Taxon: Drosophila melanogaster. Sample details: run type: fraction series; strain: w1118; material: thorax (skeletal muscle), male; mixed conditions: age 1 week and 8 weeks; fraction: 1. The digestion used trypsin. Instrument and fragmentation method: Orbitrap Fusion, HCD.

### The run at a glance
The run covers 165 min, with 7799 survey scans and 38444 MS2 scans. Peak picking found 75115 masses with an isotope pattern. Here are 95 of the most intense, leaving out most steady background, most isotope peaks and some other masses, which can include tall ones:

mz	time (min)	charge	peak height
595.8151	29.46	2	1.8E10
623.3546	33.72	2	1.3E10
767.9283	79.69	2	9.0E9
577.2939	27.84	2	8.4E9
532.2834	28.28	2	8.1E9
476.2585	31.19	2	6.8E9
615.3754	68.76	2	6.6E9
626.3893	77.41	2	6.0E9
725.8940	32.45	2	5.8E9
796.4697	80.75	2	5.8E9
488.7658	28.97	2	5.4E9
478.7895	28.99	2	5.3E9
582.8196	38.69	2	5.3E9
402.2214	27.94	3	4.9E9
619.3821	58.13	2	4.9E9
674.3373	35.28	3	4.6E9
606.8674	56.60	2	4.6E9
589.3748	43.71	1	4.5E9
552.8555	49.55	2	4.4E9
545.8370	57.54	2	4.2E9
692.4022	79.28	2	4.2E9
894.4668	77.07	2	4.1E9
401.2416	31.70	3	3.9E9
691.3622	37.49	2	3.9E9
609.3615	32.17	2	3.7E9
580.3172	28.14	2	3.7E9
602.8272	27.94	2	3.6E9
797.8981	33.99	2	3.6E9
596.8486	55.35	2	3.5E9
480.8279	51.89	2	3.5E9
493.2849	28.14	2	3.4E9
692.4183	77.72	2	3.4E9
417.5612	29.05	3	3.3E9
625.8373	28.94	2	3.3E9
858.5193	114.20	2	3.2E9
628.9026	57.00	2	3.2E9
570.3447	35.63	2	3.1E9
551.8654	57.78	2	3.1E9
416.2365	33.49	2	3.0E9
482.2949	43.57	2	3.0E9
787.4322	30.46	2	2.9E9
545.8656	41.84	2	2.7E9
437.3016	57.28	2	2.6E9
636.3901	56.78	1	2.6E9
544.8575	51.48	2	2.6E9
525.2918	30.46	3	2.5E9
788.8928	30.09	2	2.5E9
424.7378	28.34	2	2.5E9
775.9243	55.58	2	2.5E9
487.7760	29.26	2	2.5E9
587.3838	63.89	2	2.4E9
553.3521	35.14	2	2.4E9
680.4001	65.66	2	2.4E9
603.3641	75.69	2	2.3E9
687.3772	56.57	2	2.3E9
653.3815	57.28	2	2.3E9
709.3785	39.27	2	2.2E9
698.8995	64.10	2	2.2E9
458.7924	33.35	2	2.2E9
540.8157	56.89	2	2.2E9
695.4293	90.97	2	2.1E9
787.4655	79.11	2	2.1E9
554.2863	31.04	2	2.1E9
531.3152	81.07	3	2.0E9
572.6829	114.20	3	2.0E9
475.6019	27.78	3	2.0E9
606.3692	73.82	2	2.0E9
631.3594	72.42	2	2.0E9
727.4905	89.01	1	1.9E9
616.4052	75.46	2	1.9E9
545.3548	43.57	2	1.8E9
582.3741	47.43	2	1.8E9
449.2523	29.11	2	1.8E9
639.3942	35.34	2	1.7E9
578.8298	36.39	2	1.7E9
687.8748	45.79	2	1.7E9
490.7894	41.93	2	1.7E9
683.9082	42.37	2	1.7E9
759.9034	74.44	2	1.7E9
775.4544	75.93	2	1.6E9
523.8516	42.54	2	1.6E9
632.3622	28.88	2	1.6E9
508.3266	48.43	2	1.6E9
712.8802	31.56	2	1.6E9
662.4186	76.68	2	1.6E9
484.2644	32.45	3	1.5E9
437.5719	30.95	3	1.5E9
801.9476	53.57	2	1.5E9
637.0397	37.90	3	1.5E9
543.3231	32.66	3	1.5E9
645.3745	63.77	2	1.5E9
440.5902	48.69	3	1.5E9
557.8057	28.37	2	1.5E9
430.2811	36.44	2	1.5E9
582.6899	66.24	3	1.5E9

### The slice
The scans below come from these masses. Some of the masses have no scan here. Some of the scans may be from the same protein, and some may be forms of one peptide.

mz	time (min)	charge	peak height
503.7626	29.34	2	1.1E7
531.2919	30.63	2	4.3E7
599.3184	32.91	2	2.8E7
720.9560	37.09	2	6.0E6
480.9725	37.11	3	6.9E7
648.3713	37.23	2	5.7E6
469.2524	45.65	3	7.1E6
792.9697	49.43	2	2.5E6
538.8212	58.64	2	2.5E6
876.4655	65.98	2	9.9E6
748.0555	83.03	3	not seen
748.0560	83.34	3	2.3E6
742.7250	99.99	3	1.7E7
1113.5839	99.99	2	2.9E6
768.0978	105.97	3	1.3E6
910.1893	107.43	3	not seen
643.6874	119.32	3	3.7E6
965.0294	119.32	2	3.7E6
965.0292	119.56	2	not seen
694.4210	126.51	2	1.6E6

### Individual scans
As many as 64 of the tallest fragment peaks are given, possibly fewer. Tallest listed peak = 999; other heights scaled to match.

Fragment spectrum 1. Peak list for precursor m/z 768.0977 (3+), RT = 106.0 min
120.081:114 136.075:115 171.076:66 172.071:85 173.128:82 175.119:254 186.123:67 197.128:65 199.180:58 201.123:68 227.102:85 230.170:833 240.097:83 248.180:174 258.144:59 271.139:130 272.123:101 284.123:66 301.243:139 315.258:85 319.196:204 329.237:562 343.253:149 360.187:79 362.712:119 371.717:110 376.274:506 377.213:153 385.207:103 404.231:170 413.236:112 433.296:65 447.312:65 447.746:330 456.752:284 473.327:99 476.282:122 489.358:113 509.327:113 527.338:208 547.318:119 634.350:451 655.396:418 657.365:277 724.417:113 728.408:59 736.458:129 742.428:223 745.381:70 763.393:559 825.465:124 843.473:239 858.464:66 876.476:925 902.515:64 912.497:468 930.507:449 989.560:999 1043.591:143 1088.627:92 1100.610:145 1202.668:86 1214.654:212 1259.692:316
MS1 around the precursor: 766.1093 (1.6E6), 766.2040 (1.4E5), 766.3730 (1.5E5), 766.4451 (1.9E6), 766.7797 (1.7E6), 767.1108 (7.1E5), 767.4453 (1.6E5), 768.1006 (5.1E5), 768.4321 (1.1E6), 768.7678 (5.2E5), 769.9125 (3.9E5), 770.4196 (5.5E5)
Fragment ions:
| m/z | ion |
|---|---|
| 175.119 | y1 +R |
| 377.213 | y3 +TT |
| 476.282 | y4 +V |
| 547.318 | y5 +A |
| 634.350 | y6 +S |
| 763.393 | y7 +E |
| 876.476 | y8 +L |
| 989.560 | y9 +I |
| 1088.627 | y10 +V |
| 1202.668 | y11 +N |
| 1259.692 | y12 +G |
| 329.237 | b1 +[TMT6plex]-V |
| 527.338 | b3 +PT |
| 655.396 | b4 +Q |
| 742.428 | b5 +S |
| 843.473 | b6 +T |
| 930.507 | b7 +S |
| 1043.591 | b8 +I |
| 1100.610 | b9 +G |
| 1214.654 | b10 +N |
| 360.187 | y3-17 |
| 745.381 | y7-18 |
| 858.464 | y8-18 |
| 509.327 | b3-18 |
| 724.417 | b5-18 |
| 825.465 | b6-18 |
| 912.497 | b7-18 |
| 301.243 | a1 |
| 902.515 | a7 |
| 172.071 | int(GN) |
| 173.128 | int(SI-28) |
| 201.123 | int(SI) |
| 258.144 | int(SIG) |
| 271.139 | int(GNV) |
| 230.170 | tag ion |
Putative peptide: [TMT6plex]-VPTQSTSIGNVILESAVTTR
Estimated probability: 99%

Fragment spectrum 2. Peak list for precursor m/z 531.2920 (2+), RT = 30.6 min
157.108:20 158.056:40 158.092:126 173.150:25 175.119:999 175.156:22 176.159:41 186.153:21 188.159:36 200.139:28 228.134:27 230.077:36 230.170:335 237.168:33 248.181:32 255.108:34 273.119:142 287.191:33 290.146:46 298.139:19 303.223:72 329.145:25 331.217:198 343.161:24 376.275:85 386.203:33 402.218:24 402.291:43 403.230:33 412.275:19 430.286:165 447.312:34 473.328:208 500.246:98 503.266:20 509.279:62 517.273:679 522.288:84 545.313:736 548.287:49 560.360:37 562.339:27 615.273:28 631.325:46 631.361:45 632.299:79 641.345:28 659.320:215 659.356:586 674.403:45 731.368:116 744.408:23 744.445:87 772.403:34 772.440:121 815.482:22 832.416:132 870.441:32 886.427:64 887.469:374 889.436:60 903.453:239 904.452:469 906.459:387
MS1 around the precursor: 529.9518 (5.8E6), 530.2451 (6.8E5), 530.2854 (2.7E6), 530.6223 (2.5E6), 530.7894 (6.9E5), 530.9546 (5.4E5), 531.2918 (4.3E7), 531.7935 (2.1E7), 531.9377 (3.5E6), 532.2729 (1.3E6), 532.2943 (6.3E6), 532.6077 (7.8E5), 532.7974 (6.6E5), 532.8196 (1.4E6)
Fragment ions:
| m/z | ion |
|---|---|
| 175.119 | y1 +R |
| 290.146 | y2 +D |
| 403.230 | y3 +L |
| 517.273 | y4 +N |
| 632.299 | y5 +D |
| 731.368 | y6 +V |
| 331.217 | b1 +[TMT6plex]-T |
| 430.286 | b2 +V |
| 545.313 | b3 +D |
| 659.356 | b4 +N |
| 772.440 | b5 +L |
| 887.469 | b6 +D |
| 157.108 | y1-18 |
| 158.092 | y1-17 |
| 273.119 | y2-17 |
| 386.203 | y3-17 |
| 500.246 | y4-17 |
| 615.273 | y5-17 |
| 412.275 | b2-18 |
| 641.345 | b4-18 |
| 870.441 | b6-17 |
| 303.223 | a1 |
| 402.291 | a2 |
| 631.361 | a4 |
| 744.445 | a5 |
| 522.288 | prec-18^2 |
| 200.139 | int(NL-28) |
| 228.134 | int(NL) |
| 230.077 | int(DN) |
| 329.145 | int(VDN) |
| 343.161 | int(DNL) |
| 230.170 | tag ion |
Putative peptide: [TMT6plex]-TVDNLDR
Estimated probability: 99%

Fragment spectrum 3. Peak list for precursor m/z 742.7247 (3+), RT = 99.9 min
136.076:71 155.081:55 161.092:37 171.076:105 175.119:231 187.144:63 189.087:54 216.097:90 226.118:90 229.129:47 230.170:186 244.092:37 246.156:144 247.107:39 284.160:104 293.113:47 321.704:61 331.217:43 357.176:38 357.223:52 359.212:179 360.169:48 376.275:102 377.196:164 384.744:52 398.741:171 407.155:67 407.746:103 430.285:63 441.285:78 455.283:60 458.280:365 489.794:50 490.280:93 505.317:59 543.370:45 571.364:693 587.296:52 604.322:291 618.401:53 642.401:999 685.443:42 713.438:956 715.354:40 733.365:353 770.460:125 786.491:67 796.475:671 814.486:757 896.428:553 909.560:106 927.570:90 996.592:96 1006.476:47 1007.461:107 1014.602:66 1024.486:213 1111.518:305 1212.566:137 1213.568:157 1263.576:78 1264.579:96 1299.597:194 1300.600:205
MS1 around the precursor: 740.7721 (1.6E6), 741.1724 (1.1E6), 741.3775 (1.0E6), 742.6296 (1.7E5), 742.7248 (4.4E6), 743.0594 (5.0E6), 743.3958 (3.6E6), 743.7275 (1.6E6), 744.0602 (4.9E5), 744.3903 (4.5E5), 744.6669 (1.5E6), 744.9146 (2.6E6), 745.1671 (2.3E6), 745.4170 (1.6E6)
Fragment ions:
| m/z | ion |
|---|---|
| 175.119 | y1 +R |
| 246.156 | y2 +A |
| 377.196 | y3 +M |
| 490.280 | y4 +L |
| 604.322 | y5 +N |
| 733.365 | y6 +E |
| 896.428 | y7 +Y |
| 1024.486 | y8 +Q |
| 1111.518 | y9 +S |
| 1212.566 | y10 +T |
| 1299.597 | y11 +S |
| 359.212 | b1 +[TMT6plex]-E |
| 458.280 | b2 +V |
| 571.364 | b3 +L |
| 642.401 | b4 +A |
| 713.438 | b5 +A |
| 814.486 | b6 +T |
| 927.570 | b7 +L |
| 1014.602 | b8 +S |
| 229.129 | y2-17 |
| 360.169 | y3-17 |
| 587.296 | y5-17 |
| 715.354 | y6-18 |
| 1006.476 | y8-18 |
| 1007.461 | y8-17 |
| 796.475 | b6-18 |
| 909.560 | b7-18 |
| 996.592 | b8-18 |
| 331.217 | a1 |
| 430.285 | a2 |
| 543.370 | a3 |
| 685.443 | a5 |
| 786.491 | a6 |
| 161.092 | int(ST-28) |
| 171.076 | int(ST-18) |
| 189.087 | int(ST) |
| 216.097 | int(SQ) |
| 244.092 | int(EN) |
| 293.113 | int(YE) |
| 357.176 | int(ENL) |
| 407.155 | int(YEN) |
| 136.076 | immonium Y |
| 230.170 | tag ion |
| 1213.568 | y10 iso1 |
| 1300.600 | y11 iso1 |
Putative peptide: [TMT6plex]-EVLAATLSTSQYENLMAR
Estimated probability: 99%

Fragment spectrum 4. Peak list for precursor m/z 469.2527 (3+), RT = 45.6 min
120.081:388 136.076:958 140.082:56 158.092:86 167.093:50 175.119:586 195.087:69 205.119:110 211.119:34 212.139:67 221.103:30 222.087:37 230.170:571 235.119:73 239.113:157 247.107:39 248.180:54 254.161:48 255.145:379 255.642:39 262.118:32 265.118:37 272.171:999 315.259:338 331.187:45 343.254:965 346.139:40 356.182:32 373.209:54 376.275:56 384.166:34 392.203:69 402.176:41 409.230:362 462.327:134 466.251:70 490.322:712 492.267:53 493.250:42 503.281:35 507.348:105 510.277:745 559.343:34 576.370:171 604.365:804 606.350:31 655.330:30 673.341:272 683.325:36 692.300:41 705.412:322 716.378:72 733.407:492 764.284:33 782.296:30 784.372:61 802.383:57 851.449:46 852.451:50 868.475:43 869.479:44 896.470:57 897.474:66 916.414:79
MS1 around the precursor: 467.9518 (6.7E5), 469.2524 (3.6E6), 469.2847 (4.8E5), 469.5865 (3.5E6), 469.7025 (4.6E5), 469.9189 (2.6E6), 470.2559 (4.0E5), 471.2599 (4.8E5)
Fragment ions:
| m/z | ion |
|---|---|
| 175.119 | y1 +R |
| 272.171 | y2 +P |
| 409.230 | y3 +H |
| 205.119 | y3^2 |
| 510.277 | y4 +T |
| 255.642 | y4^2 |
| 673.341 | y5 +Y |
| 802.383 | y6 +E |
| 343.254 | b1 +[TMT6plex]-L |
| 490.322 | b2 +F |
| 604.365 | b3 +N |
| 733.407 | b4 +E |
| 896.470 | b5 +Y |
| 158.092 | y1-17 |
| 254.161 | y2-18 |
| 255.145 | y2-17 |
| 392.203 | y3-17 |
| 492.267 | y4-18 |
| 493.250 | y4-17 |
| 655.330 | y5-18 |
| 784.372 | y6-18 |
| 716.378 | b4-17 |
| 315.259 | a1 |
| 462.327 | a2 |
| 576.370 | a3 |
| 705.412 | a4 |
| 868.475 | a5 |
| 211.119 | int(TH-28) |
| 221.103 | int(TH-18) |
| 235.119 | int(HP) |
| 239.113 | int(TH) |
| 247.107 | int(YT-18) |
| 262.118 | int(FN) |
| 265.118 | int(YT) |
| 384.166 | int(YTH-18) |
| 402.176 | int(YTH) |
| 120.081 | immonium F |
| 136.076 | immonium Y |
| 230.170 | tag ion |
| 869.479 | a5 iso1 |
Putative peptide: [TMT6plex]-LFNEYTHPR
Estimated probability: 99%

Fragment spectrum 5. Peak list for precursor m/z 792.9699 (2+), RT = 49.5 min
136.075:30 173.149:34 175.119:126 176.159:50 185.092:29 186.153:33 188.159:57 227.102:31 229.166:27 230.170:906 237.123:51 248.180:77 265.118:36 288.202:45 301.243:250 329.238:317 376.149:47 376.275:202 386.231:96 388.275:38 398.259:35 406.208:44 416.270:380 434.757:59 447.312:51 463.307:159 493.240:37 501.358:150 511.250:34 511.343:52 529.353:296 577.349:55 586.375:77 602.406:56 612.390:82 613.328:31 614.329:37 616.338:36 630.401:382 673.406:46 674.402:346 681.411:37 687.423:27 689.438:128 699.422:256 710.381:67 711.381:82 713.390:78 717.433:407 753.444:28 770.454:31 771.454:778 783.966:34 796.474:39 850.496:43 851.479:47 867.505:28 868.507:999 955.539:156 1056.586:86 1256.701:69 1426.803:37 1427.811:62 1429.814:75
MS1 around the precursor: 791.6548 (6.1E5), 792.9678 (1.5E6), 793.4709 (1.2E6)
Fragment ions:
| m/z | ion |
|---|---|
| 376.275 | y1 +K[TMT6plex] |
| 463.307 | y2 +S |
| 577.349 | y3 +N |
| 674.402 | y4 +P |
| 771.454 | y5 +P |
| 386.231 | y5^2 |
| 868.507 | y6 +P |
| 434.757 | y6^2 |
| 955.539 | y7 +S |
| 1056.586 | y8 +T |
| 1256.701 | y10 +SL |
| 329.238 | b1 +[TMT6plex]-V |
| 416.270 | b2 +S |
| 529.353 | b3 +L |
| 630.401 | b4 +T |
| 717.433 | b5 +S |
| 753.444 | y5-18 |
| 850.496 | y6-18 |
| 851.479 | y6-17 |
| 398.259 | b2-18 |
| 511.343 | b3-18 |
| 612.390 | b4-18 |
| 699.422 | b5-18 |
| 796.474 | b6-18 |
| 301.243 | a1 |
| 388.275 | a2 |
| 501.358 | a3 |
| 602.406 | a4 |
| 689.438 | a5 |
| 783.966 | prec-18^2 |
| 185.092 | int(SP) |
| 406.208 | int(PPPN) |
| 493.240 | int(PPPNS) |
| 230.170 | tag ion |
Putative peptide: [TMT6plex]-VSLTSPPPNSK[TMT6plex]
Estimated probability: 99%

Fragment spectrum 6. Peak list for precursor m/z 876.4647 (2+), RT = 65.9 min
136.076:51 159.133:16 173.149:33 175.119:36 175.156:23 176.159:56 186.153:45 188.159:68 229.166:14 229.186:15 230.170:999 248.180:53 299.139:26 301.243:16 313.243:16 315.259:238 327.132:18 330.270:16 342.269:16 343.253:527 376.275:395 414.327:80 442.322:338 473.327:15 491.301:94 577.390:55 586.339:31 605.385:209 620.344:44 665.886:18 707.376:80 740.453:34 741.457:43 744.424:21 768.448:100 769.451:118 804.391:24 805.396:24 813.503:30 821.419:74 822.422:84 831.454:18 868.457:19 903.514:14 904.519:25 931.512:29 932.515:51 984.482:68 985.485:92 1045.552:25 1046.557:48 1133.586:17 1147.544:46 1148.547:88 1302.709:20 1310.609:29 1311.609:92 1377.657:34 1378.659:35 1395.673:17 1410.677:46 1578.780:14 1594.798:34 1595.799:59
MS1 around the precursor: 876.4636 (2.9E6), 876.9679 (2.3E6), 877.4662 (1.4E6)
Fragment ions:
| m/z | ion |
|---|---|
| 376.275 | y1 +K[TMT6plex] |
| 491.301 | y2 +D |
| 620.344 | y3 +E |
| 707.376 | y4 +S |
| 821.419 | y5 +N |
| 984.482 | y6 +Y |
| 1147.544 | y7 +Y |
| 1310.609 | y8 +Y |
| 343.253 | b1 +[TMT6plex]-L |
| 442.322 | b2 +V |
| 605.385 | b3 +Y |
| 768.448 | b4 +Y |
| 931.512 | b5 +Y |
| 1045.552 | b6 +N |
| 804.391 | y5-17 |
| 315.259 | a1 |
| 414.327 | a2 |
| 577.390 | a3 |
| 740.453 | a4 |
| 903.514 | a5 |
| 299.139 | int(YY-28) |
| 327.132 | int(YY) |
| 136.076 | immonium Y |
| 230.170 | tag ion |
| 805.396 | y5-17 iso1 |
Putative peptide: [TMT6plex]-LVYYYNSEDK[TMT6plex]
Estimated probability: 99%

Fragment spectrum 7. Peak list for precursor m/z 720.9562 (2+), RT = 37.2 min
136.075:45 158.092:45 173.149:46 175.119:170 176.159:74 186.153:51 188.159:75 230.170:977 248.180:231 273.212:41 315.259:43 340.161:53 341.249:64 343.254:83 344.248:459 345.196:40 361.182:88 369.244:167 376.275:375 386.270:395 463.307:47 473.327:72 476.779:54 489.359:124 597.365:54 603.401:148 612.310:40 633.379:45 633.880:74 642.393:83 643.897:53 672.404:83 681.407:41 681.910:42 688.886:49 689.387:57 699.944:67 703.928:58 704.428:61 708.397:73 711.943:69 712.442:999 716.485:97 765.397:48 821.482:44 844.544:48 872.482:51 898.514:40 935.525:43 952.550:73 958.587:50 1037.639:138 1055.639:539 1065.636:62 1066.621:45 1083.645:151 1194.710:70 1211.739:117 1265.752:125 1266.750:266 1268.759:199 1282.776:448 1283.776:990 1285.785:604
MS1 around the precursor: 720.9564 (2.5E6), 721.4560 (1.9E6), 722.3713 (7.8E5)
Fragment ions:
| m/z | ion |
|---|---|
| 376.275 | y1 +K[TMT6plex] |
| 489.359 | y2 +L |
| 603.401 | y3 +N |
| 716.485 | y4 +L |
| 844.544 | y5 +Q |
| 958.587 | y6 +N |
| 1055.639 | y7 +P |
| 386.270 | b1 +[TMT6plex]-R |
| 597.365 | b3 +PN |
| 952.550 | b6 +QLN |
| 476.779 | b6^2 |
| 1065.636 | b7 +L |
| 708.397 | b4-17 |
| 821.482 | b5-17 |
| 935.525 | b6-17 |
| 1037.639 | a7 |
| 711.943 | prec-18^2 |
| 712.442 | prec-17^2 |
| 340.161 | int(PNQ) |
| 230.170 | tag ion |
Putative peptide: [TMT6plex]-RPNQLNLK[TMT6plex]
Estimated probability: 99%

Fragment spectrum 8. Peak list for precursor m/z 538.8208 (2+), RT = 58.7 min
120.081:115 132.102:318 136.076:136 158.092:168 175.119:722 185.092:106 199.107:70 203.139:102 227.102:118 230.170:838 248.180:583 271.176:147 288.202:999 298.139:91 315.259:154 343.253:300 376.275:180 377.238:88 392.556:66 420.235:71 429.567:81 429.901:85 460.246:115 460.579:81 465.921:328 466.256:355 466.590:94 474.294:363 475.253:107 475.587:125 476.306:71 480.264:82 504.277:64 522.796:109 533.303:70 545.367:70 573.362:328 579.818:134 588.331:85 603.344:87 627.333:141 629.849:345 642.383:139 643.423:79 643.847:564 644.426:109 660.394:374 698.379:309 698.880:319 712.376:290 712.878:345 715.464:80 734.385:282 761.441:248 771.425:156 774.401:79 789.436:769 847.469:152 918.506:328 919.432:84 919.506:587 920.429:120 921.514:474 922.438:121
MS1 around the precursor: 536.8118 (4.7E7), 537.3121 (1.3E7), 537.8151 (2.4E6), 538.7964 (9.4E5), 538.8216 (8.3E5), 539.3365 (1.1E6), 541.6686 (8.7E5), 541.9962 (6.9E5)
Fragment ions:
| m/z | ion |
|---|---|
| 175.119 | y1 +R |
| 288.202 | y2 +I |
| 504.277 | y4 +SE |
| 603.344 | y5 +V |
| 734.385 | y6 +M |
| 343.253 | b1 +[TMT6plex]-L |
| 474.294 | b2 +M |
| 573.362 | b3 +V |
| 660.394 | b4 +S |
| 789.436 | b5 +E |
| 158.092 | y1-17 |
| 271.176 | y2-17 |
| 642.383 | b4-18 |
| 771.425 | b5-18 |
| 315.259 | a1 |
| 545.367 | a3 |
| 761.441 | a5 |
| 230.170 | tag ion |
Putative peptide: [TMT6plex]-LMVSEIR
Estimated probability: 90%

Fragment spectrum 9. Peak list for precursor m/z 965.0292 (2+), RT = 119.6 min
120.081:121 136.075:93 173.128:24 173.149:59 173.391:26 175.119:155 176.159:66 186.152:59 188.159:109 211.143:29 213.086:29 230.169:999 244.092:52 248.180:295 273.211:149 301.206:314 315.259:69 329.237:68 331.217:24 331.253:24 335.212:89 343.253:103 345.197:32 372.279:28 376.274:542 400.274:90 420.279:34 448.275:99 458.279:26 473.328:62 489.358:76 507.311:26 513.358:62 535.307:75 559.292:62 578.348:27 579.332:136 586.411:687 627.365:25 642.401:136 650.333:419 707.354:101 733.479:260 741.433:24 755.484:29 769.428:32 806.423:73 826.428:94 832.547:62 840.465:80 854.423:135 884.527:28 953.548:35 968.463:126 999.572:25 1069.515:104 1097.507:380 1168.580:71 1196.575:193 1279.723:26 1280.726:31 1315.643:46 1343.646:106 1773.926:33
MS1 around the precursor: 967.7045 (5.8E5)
Fragment ions:
| m/z | ion |
|---|---|
| 376.274 | y1 +K[TMT6plex] |
| 489.358 | y2 +L |
| 586.411 | y3 +P |
| 733.479 | y4 +F |
| 832.547 | y5 +V |
| 1279.723 | y9 |
| 301.206 | b1 +[TMT6plex]-A |
| 448.275 | b2 +F |
| 535.307 | b3 +S |
| 650.333 | b4 +D |
| 707.354 | b5 +G |
| 854.423 | b6 +F |
| 968.463 | b7 +N |
| 1097.507 | b8 +E |
| 1196.575 | b9 +V |
| 1343.646 | b10 +F |
| 273.211 | a1 |
| 420.279 | a2 |
| 507.311 | a3 |
| 826.428 | a6 |
| 1069.515 | a8 |
| 1168.580 | a9 |
| 1315.643 | a10 |
| 211.143 | int(PL) |
| 244.092 | int(NE) |
| 120.081 | immonium F |
| 230.169 | tag ion |
| 1280.726 | y9 iso1 |
Putative peptide: [TMT6plex]-AFSDGFNEVFPLK[TMT6plex]
Estimated probability: 99%

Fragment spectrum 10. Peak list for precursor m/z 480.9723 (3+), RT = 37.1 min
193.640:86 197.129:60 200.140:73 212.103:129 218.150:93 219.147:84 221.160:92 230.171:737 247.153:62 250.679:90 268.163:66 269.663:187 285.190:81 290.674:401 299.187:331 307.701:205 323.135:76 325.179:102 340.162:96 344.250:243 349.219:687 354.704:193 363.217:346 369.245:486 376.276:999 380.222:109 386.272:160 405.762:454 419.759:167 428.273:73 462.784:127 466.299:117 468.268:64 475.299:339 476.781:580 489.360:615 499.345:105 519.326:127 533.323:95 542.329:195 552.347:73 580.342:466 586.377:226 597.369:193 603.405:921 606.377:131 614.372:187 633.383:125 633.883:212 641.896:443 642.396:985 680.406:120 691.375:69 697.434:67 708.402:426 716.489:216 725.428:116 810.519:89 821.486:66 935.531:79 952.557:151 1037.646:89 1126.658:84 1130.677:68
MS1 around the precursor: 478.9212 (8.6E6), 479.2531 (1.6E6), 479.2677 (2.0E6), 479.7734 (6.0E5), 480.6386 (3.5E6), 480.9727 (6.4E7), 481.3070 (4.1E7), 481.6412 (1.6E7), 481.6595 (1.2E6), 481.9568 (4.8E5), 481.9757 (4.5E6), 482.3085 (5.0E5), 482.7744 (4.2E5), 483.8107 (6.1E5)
Same neutral mass as scan 7, at another charge and at about the same time. The peaks in common include that scan's b1, b3, b6, b6^2, y1, y2, y3 and y4.
Fragment ions:
| m/z | ion |
|---|---|
| 376.276 | y1 +K[TMT6plex] |
| 489.360 | y2 +L |
| 603.405 | y3 +N |
| 716.489 | y4 +L |
| 386.272 | b1 +[TMT6plex]-R |
| 193.640 | b1^2 |
| 597.369 | b3 +PN |
| 299.187 | b3^2 |
| 725.428 | b4 +Q |
| 363.217 | b4^2 |
| 419.759 | b5^2 +L |
| 952.557 | b6 +N |
| 476.781 | b6^2 |
| 533.323 | b7^2 +L |
| 586.377 | y3-17 |
| 466.299 | b2-17 |
| 580.342 | b3-17 |
| 290.674 | b3-17^2 |
| 708.402 | b4-17 |
| 354.704 | b4-17^2 |
| 821.486 | b5-17 |
| 935.531 | b6-17 |
| 468.268 | b6-17^2 |
| 697.434 | a4 |
| 475.299 | prec-17^3 |
| 212.103 | int(PN) |
| 340.162 | int(PNQ) |
| 230.171 | tag ion |
Putative peptide: [TMT6plex]-RPNQLNLK[TMT6plex]
Estimated probability: 99%

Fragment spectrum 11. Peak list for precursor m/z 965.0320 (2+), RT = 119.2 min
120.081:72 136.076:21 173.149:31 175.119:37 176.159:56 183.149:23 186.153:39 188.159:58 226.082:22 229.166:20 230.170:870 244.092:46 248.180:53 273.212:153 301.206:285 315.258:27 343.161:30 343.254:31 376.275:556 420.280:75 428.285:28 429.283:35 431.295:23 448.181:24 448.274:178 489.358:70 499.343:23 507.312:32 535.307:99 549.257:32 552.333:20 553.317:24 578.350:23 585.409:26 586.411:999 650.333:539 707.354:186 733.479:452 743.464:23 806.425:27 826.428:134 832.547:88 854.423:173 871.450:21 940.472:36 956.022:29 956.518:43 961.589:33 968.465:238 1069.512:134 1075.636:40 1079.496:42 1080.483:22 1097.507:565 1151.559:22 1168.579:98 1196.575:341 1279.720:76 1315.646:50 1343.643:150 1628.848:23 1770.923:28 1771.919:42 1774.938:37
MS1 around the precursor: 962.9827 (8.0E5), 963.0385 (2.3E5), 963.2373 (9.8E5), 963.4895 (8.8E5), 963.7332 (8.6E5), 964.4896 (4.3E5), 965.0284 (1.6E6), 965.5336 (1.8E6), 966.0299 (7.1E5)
The same precursor as scan 9 and at about the same time. The peaks in common include scan 9's b9, b10, y1, y2, y3, y4, y5 and y9.
Fragment ions:
| m/z | ion |
|---|---|
| 376.275 | y1 +K[TMT6plex] |
| 489.358 | y2 +L |
| 586.411 | y3 +P |
| 733.479 | y4 +F |
| 832.547 | y5 +V |
| 961.589 | y6 +E |
| 1075.636 | y7 +N |
| 1279.720 | y9 +GF |
| 1628.848 | y12 +FSD |
| 301.206 | b1 +[TMT6plex]-A |
| 448.274 | b2 +F |
| 535.307 | b3 +S |
| 650.333 | b4 +D |
| 707.354 | b5 +G |
| 854.423 | b6 +F |
| 968.465 | b7 +N |
| 1097.507 | b8 +E |
| 1196.575 | b9 +V |
| 1343.643 | b10 +F |
| 1079.496 | b8-18 |
| 1080.483 | b8-17 |
| 273.212 | a1 |
| 420.280 | a2 |
| 507.312 | a3 |
| 826.428 | a6 |
| 940.472 | a7 |
| 1069.512 | a8 |
| 1168.579 | a9 |
| 1315.646 | a10 |
| 956.022 | prec-18^2 |
| 956.518 | prec-17^2 |
| 226.082 | int(NE-18) |
| 244.092 | int(NE) |
| 343.161 | int(NEV) |
| 448.181 | int(GFNE) |
| 120.081 | immonium F |
| 230.170 | tag ion |
Putative peptide: [TMT6plex]-AFSDGFNEVFPLK[TMT6plex]
Estimated probability: 99%

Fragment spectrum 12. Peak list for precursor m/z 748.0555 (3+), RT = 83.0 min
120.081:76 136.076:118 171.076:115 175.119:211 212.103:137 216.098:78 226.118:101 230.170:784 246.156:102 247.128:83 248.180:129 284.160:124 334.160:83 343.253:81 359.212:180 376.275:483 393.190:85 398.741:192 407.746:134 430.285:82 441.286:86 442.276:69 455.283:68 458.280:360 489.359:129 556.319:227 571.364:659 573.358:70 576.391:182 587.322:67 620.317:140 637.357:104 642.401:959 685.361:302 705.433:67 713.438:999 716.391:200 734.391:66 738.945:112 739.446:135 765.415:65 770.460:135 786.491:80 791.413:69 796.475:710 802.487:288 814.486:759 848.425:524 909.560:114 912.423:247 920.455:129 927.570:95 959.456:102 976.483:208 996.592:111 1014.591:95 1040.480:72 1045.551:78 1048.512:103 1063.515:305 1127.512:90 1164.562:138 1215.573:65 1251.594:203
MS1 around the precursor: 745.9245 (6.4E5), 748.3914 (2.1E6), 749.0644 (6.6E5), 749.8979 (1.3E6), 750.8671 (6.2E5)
Against scan 3, this peptide measures about 15.99 Da heavier. Shared peaks include that scan's b2, b3, b4, b5, b6, b7, y1 and y2. Shifted by that mass: scan 3's y3 to 393.190, y5 to 620.317, y7 to 912.423, y8 to 1040.480, y9 to 1127.512.
Fragment ions:
| m/z | ion |
|---|---|
| 175.119 | y1 +R |
| 246.156 | y2 +A |
| 393.190 | y3 +M[Oxidation] |
| 620.317 | y5 +NL |
| 912.423 | y7 +YE |
| 1040.480 | y8 +Q |
| 1127.512 | y9 +S |
| 359.212 | b1 +[TMT6plex]-E |
| 458.280 | b2 +V |
| 571.364 | b3 +L |
| 642.401 | b4 +A |
| 713.438 | b5 +A |
| 814.486 | b6 +T |
| 927.570 | b7 +L |
| 442.276 | y4-64 |
| 556.319 | y5-64 |
| 685.361 | y6-64 |
| 848.425 | y7-64 |
| 976.483 | y8-64 |
| 1063.515 | y9-64 |
| 1164.562 | y10-64 |
| 1251.594 | y11-64 |
| 796.475 | b6-18 |
| 909.560 | b7-18 |
| 996.592 | b8-18 |
| 430.285 | a2 |
| 786.491 | a6 |
| 216.098 | int(SQ) |
| 136.076 | immonium Y |
| 230.170 | tag ion |
Putative peptide: [TMT6plex]-EVLAATLSTSQYENLM[Oxidation]AR
Estimated probability: 99%

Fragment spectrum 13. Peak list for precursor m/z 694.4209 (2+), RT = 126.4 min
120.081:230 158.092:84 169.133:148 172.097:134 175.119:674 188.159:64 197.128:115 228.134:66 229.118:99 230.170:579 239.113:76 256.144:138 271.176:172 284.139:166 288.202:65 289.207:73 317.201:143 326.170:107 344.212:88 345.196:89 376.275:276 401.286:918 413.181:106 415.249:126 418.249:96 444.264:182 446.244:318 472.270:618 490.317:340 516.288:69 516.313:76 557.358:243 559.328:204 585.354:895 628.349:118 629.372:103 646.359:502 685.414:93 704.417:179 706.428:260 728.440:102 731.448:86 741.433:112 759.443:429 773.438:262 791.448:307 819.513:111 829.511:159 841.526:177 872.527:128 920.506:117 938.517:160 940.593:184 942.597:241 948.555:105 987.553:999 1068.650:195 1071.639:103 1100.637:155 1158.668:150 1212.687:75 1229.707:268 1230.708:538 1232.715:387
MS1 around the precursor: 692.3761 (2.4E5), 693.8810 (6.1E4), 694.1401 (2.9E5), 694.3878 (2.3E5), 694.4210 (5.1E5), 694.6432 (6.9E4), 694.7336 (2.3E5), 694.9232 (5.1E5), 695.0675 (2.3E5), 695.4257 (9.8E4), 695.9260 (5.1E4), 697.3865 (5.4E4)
Fragment ions:
| m/z | ion |
|---|---|
| 175.119 | y1 +R |
| 288.202 | y2 +L |
| 401.286 | y3 +L |
| 516.313 | y4 +D |
| 829.511 | y7 +SII |
| 942.597 | y8 +L |
| 1071.639 | y9 +E |
| 317.201 | b1 +[TMT6plex]-S |
| 446.244 | b2 +E |
| 559.328 | b3 +L |
| 646.359 | b4 +S |
| 759.443 | b5 +I |
| 872.527 | b6 +I |
| 987.553 | b7 +D |
| 1100.637 | b8 +L |
| 158.092 | y1-17 |
| 271.176 | y2-17 |
| 628.349 | b4-18 |
| 741.433 | b5-18 |
| 289.207 | a1 |
| 418.249 | a2 |
| 731.448 | a5 |
| 685.414 | prec-18^2 |
| 229.118 | int(ID) |
| 230.170 | tag ion |
Putative peptide: [TMT6plex]-SELSIIDLLR
Estimated probability: 99%

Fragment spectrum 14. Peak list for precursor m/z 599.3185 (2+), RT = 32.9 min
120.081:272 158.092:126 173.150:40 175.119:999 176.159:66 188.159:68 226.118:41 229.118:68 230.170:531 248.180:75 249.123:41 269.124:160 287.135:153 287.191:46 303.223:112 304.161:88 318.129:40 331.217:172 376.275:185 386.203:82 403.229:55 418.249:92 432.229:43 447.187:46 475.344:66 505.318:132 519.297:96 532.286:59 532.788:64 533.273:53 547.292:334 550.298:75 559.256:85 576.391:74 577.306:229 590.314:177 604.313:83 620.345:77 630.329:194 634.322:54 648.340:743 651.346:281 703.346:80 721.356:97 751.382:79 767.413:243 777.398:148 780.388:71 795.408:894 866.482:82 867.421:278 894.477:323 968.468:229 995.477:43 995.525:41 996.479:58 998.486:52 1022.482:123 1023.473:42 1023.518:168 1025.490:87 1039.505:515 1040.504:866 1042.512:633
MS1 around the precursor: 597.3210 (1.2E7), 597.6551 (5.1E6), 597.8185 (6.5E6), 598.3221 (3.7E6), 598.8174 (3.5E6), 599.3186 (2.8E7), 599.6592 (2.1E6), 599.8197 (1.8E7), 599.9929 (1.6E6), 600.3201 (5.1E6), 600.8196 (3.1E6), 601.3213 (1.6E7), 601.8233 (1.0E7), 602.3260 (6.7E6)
Fragment ions:
| m/z | ion |
|---|---|
| 175.119 | y1 +R |
| 304.161 | y2 +E |
| 403.229 | y3 +V |
| 550.298 | y4 +F |
| 651.346 | y5 +T |
| 780.388 | y6 +E |
| 867.421 | y7 +S |
| 331.217 | b1 +[TMT6plex]-T |
| 418.249 | b2 +S |
| 547.292 | b3 +E |
| 648.340 | b4 +T |
| 795.408 | b5 +F |
| 894.477 | b6 +V |
| 1023.518 | b7 +E |
| 158.092 | y1-17 |
| 287.135 | y2-17 |
| 386.203 | y3-17 |
| 532.286 | y4-18 |
| 533.273 | y4-17 |
| 634.322 | y5-17 |
| 630.329 | b4-18 |
| 777.398 | b5-18 |
| 303.223 | a1 |
| 519.297 | a3 |
| 620.345 | a4 |
| 767.413 | a5 |
| 866.482 | a6 |
| 995.525 | a7 |
| 590.314 | prec-18^2 |
| 229.118 | int(VE) |
| 249.123 | int(TF) |
| 318.129 | int(SET) |
| 120.081 | immonium F |
| 230.170 | tag ion |
Putative peptide: [TMT6plex]-TSETFVER
Estimated probability: 99%

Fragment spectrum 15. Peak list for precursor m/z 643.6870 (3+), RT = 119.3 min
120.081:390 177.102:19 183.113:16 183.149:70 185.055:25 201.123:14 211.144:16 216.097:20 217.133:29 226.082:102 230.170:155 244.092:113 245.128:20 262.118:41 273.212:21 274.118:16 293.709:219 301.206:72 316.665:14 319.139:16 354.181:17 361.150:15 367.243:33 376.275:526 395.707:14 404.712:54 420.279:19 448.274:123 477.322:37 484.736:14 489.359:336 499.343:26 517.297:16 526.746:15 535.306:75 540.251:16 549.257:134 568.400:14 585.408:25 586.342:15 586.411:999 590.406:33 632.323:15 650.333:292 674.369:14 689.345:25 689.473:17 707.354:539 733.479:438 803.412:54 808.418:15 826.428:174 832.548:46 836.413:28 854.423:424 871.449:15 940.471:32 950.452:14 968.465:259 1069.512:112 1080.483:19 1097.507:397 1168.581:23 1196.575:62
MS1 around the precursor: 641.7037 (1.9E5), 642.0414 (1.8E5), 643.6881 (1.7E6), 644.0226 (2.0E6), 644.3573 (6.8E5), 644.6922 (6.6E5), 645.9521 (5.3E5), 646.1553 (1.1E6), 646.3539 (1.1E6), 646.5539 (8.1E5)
Same neutral mass as scan 9, in a different charge state and at about the same time. Recurring here: that scan's b7, b8, b9, y1, y2, y3, y4 and y5.
Fragment ions:
| m/z | ion |
|---|---|
| 376.275 | y1 +K[TMT6plex] |
| 489.359 | y2 +L |
| 586.411 | y3 +P |
| 293.709 | y3^2 |
| 733.479 | y4 +F |
| 367.243 | y4^2 |
| 832.548 | y5 +V |
| 301.206 | b1 +[TMT6plex]-A |
| 448.274 | b2 +F |
| 535.306 | b3 +S |
| 650.333 | b4 +D |
| 707.354 | b5 +G |
| 854.423 | b6 +F |
| 968.465 | b7 +N |
| 1097.507 | b8 +E |
| 1196.575 | b9 +V |
| 568.400 | y3-18 |
| 517.297 | b3-18 |
| 632.323 | b4-18 |
| 689.345 | b5-18 |
| 836.413 | b6-18 |
| 950.452 | b7-18 |
| 1080.483 | b8-17 |
| 273.212 | a1 |
| 420.279 | a2 |
| 826.428 | a6 |
| 940.471 | a7 |
| 1069.512 | a8 |
| 1168.581 | a9 |
| 183.149 | int(PL-28) |
| 211.144 | int(PL) |
| 216.097 | int(NE-28) |
| 217.133 | int(FP-28) |
| 226.082 | int(NE-18) |
| 244.092 | int(NE) |
| 245.128 | int(FP) |
| 262.118 | int(FN) |
| 319.139 | int(GFN) |
| 120.081 | immonium F |
| 230.170 | tag ion |
Putative peptide: [TMT6plex]-AFSDGFNEVFPLK[TMT6plex]
Estimated probability: 99%

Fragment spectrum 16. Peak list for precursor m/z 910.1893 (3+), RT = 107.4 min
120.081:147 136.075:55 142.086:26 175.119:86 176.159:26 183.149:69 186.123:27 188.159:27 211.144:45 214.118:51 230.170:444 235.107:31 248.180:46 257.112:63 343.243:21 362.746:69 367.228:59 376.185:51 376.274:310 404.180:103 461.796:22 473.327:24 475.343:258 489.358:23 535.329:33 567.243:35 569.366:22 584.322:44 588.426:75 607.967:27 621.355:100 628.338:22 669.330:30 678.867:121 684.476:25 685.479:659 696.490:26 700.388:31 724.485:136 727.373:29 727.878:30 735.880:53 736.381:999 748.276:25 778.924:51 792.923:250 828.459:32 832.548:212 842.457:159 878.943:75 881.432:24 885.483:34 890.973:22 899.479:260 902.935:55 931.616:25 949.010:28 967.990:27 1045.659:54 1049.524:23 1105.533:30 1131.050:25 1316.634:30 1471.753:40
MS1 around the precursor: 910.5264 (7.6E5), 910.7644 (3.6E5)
Fragment ions:
| m/z | ion |
|---|---|
| 376.274 | y1 +K[TMT6plex] |
| 475.343 | y2 +V |
| 588.426 | y3 +I |
| 685.479 | y4 +P |
| 343.243 | y4^2 |
| 832.548 | y5 +F |
| 931.616 | y6 +V |
| 1045.659 | y7 +N |
| 367.228 | b1 +[TMT6plex]-H |
| 724.485 | b2 +K[TMT6plex] |
| 362.746 | b2^2 |
| 461.796 | b4^2 +PT |
| 535.329 | b5^2 +F |
| 621.355 | b7^2 +GD |
| 678.867 | b8^2 +D |
| 1471.753 | b9 +D |
| 736.381 | b9^2 |
| 792.923 | b10^2 +I |
| 842.457 | b11^2 +V |
| 899.479 | b12^2 +N |
| 949.010 | b13^2 +V |
| 727.373 | b9-18^2 |
| 890.973 | b12-17^2 |
| 696.490 | a2 |
| 183.149 | int(PI-28) |
| 186.123 | int(VN-28) |
| 211.144 | int(PI) |
| 214.118 | int(VN) |
| 120.081 | immonium F |
| 230.170 | tag ion |
| 727.878 | b9-18^2 iso1 |
Putative peptide: [TMT6plex]-HK[TMT6plex]PTFGDDDIVNVFPIVK[TMT6plex]
Estimated probability: 99%

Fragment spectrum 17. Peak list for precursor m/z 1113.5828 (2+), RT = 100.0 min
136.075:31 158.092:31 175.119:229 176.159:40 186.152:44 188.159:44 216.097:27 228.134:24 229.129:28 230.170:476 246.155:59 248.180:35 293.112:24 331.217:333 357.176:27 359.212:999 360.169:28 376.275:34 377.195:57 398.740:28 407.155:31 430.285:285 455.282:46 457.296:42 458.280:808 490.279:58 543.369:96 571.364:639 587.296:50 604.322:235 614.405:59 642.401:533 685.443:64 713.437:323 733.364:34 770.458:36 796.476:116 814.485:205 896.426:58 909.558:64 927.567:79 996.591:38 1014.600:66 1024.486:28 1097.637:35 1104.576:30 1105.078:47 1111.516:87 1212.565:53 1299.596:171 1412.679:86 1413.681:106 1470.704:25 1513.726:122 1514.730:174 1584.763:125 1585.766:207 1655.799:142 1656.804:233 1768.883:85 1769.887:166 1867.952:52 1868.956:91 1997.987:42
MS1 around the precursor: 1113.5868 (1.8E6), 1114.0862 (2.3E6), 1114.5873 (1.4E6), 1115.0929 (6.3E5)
The same neutral mass as scan 3, at another charge and at about the same time. Recurring here: scan 3's y4, y5, y6, y7, y8, y9, y10 and y11.
Fragment ions:
| m/z | ion |
|---|---|
| 175.119 | y1 +R |
| 246.155 | y2 +A |
| 377.195 | y3 +M |
| 490.279 | y4 +L |
| 604.322 | y5 +N |
| 733.364 | y6 +E |
| 896.426 | y7 +Y |
| 1024.486 | y8 +Q |
| 1111.516 | y9 +S |
| 1212.565 | y10 +T |
| 1299.596 | y11 +S |
| 1412.679 | y12 +L |
| 1513.726 | y13 +T |
| 1584.763 | y14 +A |
| 1655.799 | y15 +A |
| 1768.883 | y16 +L |
| 1867.952 | y17 +V |
| 359.212 | b1 +[TMT6plex]-E |
| 458.280 | b2 +V |
| 571.364 | b3 +L |
| 642.401 | b4 +A |
| 713.437 | b5 +A |
| 814.485 | b6 +T |
| 927.567 | b7 +L |
| 1014.600 | b8 +S |
| 158.092 | y1-17 |
| 229.129 | y2-17 |
| 360.169 | y3-17 |
| 587.296 | y5-17 |
| 796.476 | b6-18 |
| 909.558 | b7-18 |
| 996.591 | b8-18 |
| 1097.637 | b9-18 |
| 331.217 | a1 |
| 430.285 | a2 |
| 543.369 | a3 |
| 614.405 | a4 |
| 685.443 | a5 |
| 1104.576 | prec-18^2 |
| 1105.078 | prec-17^2 |
| 216.097 | int(SQ) |
| 228.134 | int(NL) |
| 293.112 | int(YE) |
| 357.176 | int(ENL) |
| 407.155 | int(YEN) |
| 136.075 | immonium Y |
| 230.170 | tag ion |
| 1413.681 | y12 iso1 |
| 1514.730 | y13 iso1 |
| 1585.766 | y14 iso1 |
| 1656.804 | y15 iso1 |
| 1769.887 | y16 iso1 |
| 1868.956 | y17 iso1 |
Putative peptide: [TMT6plex]-EVLAATLSTSQYENLMAR
Estimated probability: 99%

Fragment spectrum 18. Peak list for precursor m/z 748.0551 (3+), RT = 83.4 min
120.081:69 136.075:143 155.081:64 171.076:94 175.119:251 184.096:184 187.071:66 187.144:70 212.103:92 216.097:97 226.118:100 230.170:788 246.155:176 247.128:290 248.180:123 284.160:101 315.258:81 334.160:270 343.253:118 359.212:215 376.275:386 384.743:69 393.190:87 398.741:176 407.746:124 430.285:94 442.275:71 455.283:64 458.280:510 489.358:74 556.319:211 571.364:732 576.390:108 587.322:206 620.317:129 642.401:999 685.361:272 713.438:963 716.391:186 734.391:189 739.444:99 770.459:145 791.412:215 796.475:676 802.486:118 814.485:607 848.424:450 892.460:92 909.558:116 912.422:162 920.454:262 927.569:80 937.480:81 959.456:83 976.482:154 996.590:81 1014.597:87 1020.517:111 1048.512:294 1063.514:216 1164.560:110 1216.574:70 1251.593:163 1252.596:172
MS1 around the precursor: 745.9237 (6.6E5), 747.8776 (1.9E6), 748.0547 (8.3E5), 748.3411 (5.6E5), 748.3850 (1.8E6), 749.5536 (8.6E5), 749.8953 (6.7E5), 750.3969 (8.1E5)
The same precursor as scan 12 and at about the same time. Shared peaks include that scan's b5, b6, b7, y1, y2, y3, y5 and y7.
Fragment ions:
| m/z | ion |
|---|---|
| 175.119 | y1 +R |
| 246.155 | y2 +A |
| 393.190 | y3 +M[Oxidation] |
| 620.317 | y5 +NL |
| 912.422 | y7 +YE |
| 359.212 | b1 +[TMT6plex]-E |
| 458.280 | b2 +V |
| 571.364 | b3 +L |
| 642.401 | b4 +A |
| 713.438 | b5 +A |
| 814.485 | b6 +T |
| 927.569 | b7 +L |
| 1014.597 | b8 +S |
| 442.275 | y4-64 |
| 556.319 | y5-64 |
| 685.361 | y6-64 |
| 848.424 | y7-64 |
| 976.482 | y8-64 |
| 1063.514 | y9-64 |
| 1164.560 | y10-64 |
| 1251.593 | y11-64 |
| 796.475 | b6-18 |
| 909.558 | b7-18 |
| 996.590 | b8-18 |
| 430.285 | a2 |
| 216.097 | int(SQ) |
| 136.075 | immonium Y |
| 230.170 | tag ion |
| 1252.596 | y11-64 iso1 |
Putative peptide: [TMT6plex]-EVLAATLSTSQYENLM[Oxidation]AR
Estimated probability: 99%

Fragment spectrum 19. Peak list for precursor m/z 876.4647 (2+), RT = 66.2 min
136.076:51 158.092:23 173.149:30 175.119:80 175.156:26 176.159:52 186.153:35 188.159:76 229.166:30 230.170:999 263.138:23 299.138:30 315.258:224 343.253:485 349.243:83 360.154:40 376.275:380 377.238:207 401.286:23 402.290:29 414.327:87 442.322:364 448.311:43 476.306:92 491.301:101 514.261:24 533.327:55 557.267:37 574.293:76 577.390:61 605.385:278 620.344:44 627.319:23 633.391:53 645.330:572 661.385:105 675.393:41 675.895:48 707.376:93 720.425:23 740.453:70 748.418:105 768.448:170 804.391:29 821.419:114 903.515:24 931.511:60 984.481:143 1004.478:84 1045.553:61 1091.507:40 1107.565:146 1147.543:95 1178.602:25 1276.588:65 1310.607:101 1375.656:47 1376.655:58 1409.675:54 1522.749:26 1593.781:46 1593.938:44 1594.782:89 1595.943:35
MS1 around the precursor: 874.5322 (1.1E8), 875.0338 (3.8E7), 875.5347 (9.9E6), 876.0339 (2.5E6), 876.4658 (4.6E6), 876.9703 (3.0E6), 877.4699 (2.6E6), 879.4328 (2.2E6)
The same precursor as scan 6 and at about the same time. The peaks in common include scan 6's y1, y2, y3, y4, y5, y6, y7 and y8.
Fragment ions:
| m/z | ion |
|---|---|
| 376.275 | y1 +K[TMT6plex] |
| 491.301 | y2 +D |
| 620.344 | y3 +E |
| 707.376 | y4 +S |
| 821.419 | y5 +N |
| 984.481 | y6 +Y |
| 1147.543 | y7 +Y |
| 1310.607 | y8 +Y |
| 1409.675 | y9 +V |
| 343.253 | b1 +[TMT6plex]-L |
| 442.322 | b2 +V |
| 605.385 | b3 +Y |
| 768.448 | b4 +Y |
| 931.511 | b5 +Y |
| 1045.553 | b6 +N |
| 1376.655 | b9 +SED |
| 804.391 | y5-17 |
| 315.258 | a1 |
| 414.327 | a2 |
| 577.390 | a3 |
| 740.453 | a4 |
| 903.515 | a5 |
| 263.138 | int(VY) |
| 136.076 | immonium Y |
| 230.170 | tag ion |
Putative peptide: [TMT6plex]-LVYYYNSEDK[TMT6plex]
Estimated probability: 99%

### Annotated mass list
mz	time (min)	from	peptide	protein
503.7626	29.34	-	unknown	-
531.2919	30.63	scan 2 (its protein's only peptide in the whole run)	[TMT6plex]-TVDNLDR	syd (rests on one peptide)
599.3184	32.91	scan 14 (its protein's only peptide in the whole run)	[TMT6plex]-TSETFVER	Uncharacterized protein, isoform B (Q0KI25) (rests on one peptide)
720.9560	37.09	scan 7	[TMT6plex]-RPNQLNLK[TMT6plex]	trol
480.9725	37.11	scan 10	[TMT6plex]-RPNQLNLK[TMT6plex]	trol
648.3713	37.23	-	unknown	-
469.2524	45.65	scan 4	[TMT6plex]-LFNEYTHPR	bchs
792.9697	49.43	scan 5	[TMT6plex]-VSLTSPPPNSK[TMT6plex]	bchs
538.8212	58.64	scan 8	[TMT6plex]-LMVSEIR	bchs
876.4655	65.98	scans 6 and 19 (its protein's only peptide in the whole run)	[TMT6plex]-LVYYYNSEDK[TMT6plex]	GH19849p (Q9VD68) (rests on one peptide)
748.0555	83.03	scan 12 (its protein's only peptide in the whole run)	[TMT6plex]-EVLAATLSTSQYENLM[Oxidation]AR	anon2A5 (rests on one peptide)
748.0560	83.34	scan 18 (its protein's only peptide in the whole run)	[TMT6plex]-EVLAATLSTSQYENLM[Oxidation]AR	anon2A5 (rests on one peptide)
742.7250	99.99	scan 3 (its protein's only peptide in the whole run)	[TMT6plex]-EVLAATLSTSQYENLMAR	anon2A5 (rests on one peptide)
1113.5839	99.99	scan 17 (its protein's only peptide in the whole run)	[TMT6plex]-EVLAATLSTSQYENLMAR	anon2A5 (rests on one peptide)
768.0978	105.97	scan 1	[TMT6plex]-VPTQSTSIGNVILESAVTTR	trol
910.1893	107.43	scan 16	[TMT6plex]-HK[TMT6plex]PTFGDDDIVNVFPIVK[TMT6plex]	clu
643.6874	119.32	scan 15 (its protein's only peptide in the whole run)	[TMT6plex]-AFSDGFNEVFPLK[TMT6plex]	Ufd4 (rests on one peptide)
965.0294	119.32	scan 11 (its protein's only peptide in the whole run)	[TMT6plex]-AFSDGFNEVFPLK[TMT6plex]	Ufd4 (rests on one peptide)
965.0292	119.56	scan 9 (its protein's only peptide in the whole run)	[TMT6plex]-AFSDGFNEVFPLK[TMT6plex]	Ufd4 (rests on one peptide)
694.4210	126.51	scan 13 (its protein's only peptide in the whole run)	[TMT6plex]-SELSIIDLLR	Smr domain-containing protein (Q9XZ11) (rests on one peptide)

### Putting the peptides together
- Scans 1, 7 and 10: 2 peptides of Terribly reduced optic lobes, isoform BD (trol, A0ACD4DAU3). These scans cover residues 1334-1341 and 2569-2588 of its 4489 residues.
- Scans 4, 5 and 8: 3 peptides of Blue cheese (bchs, Q9VML2). These scans cover residues 68-76, 124-130 and 2172-2182 of its 3489 residues.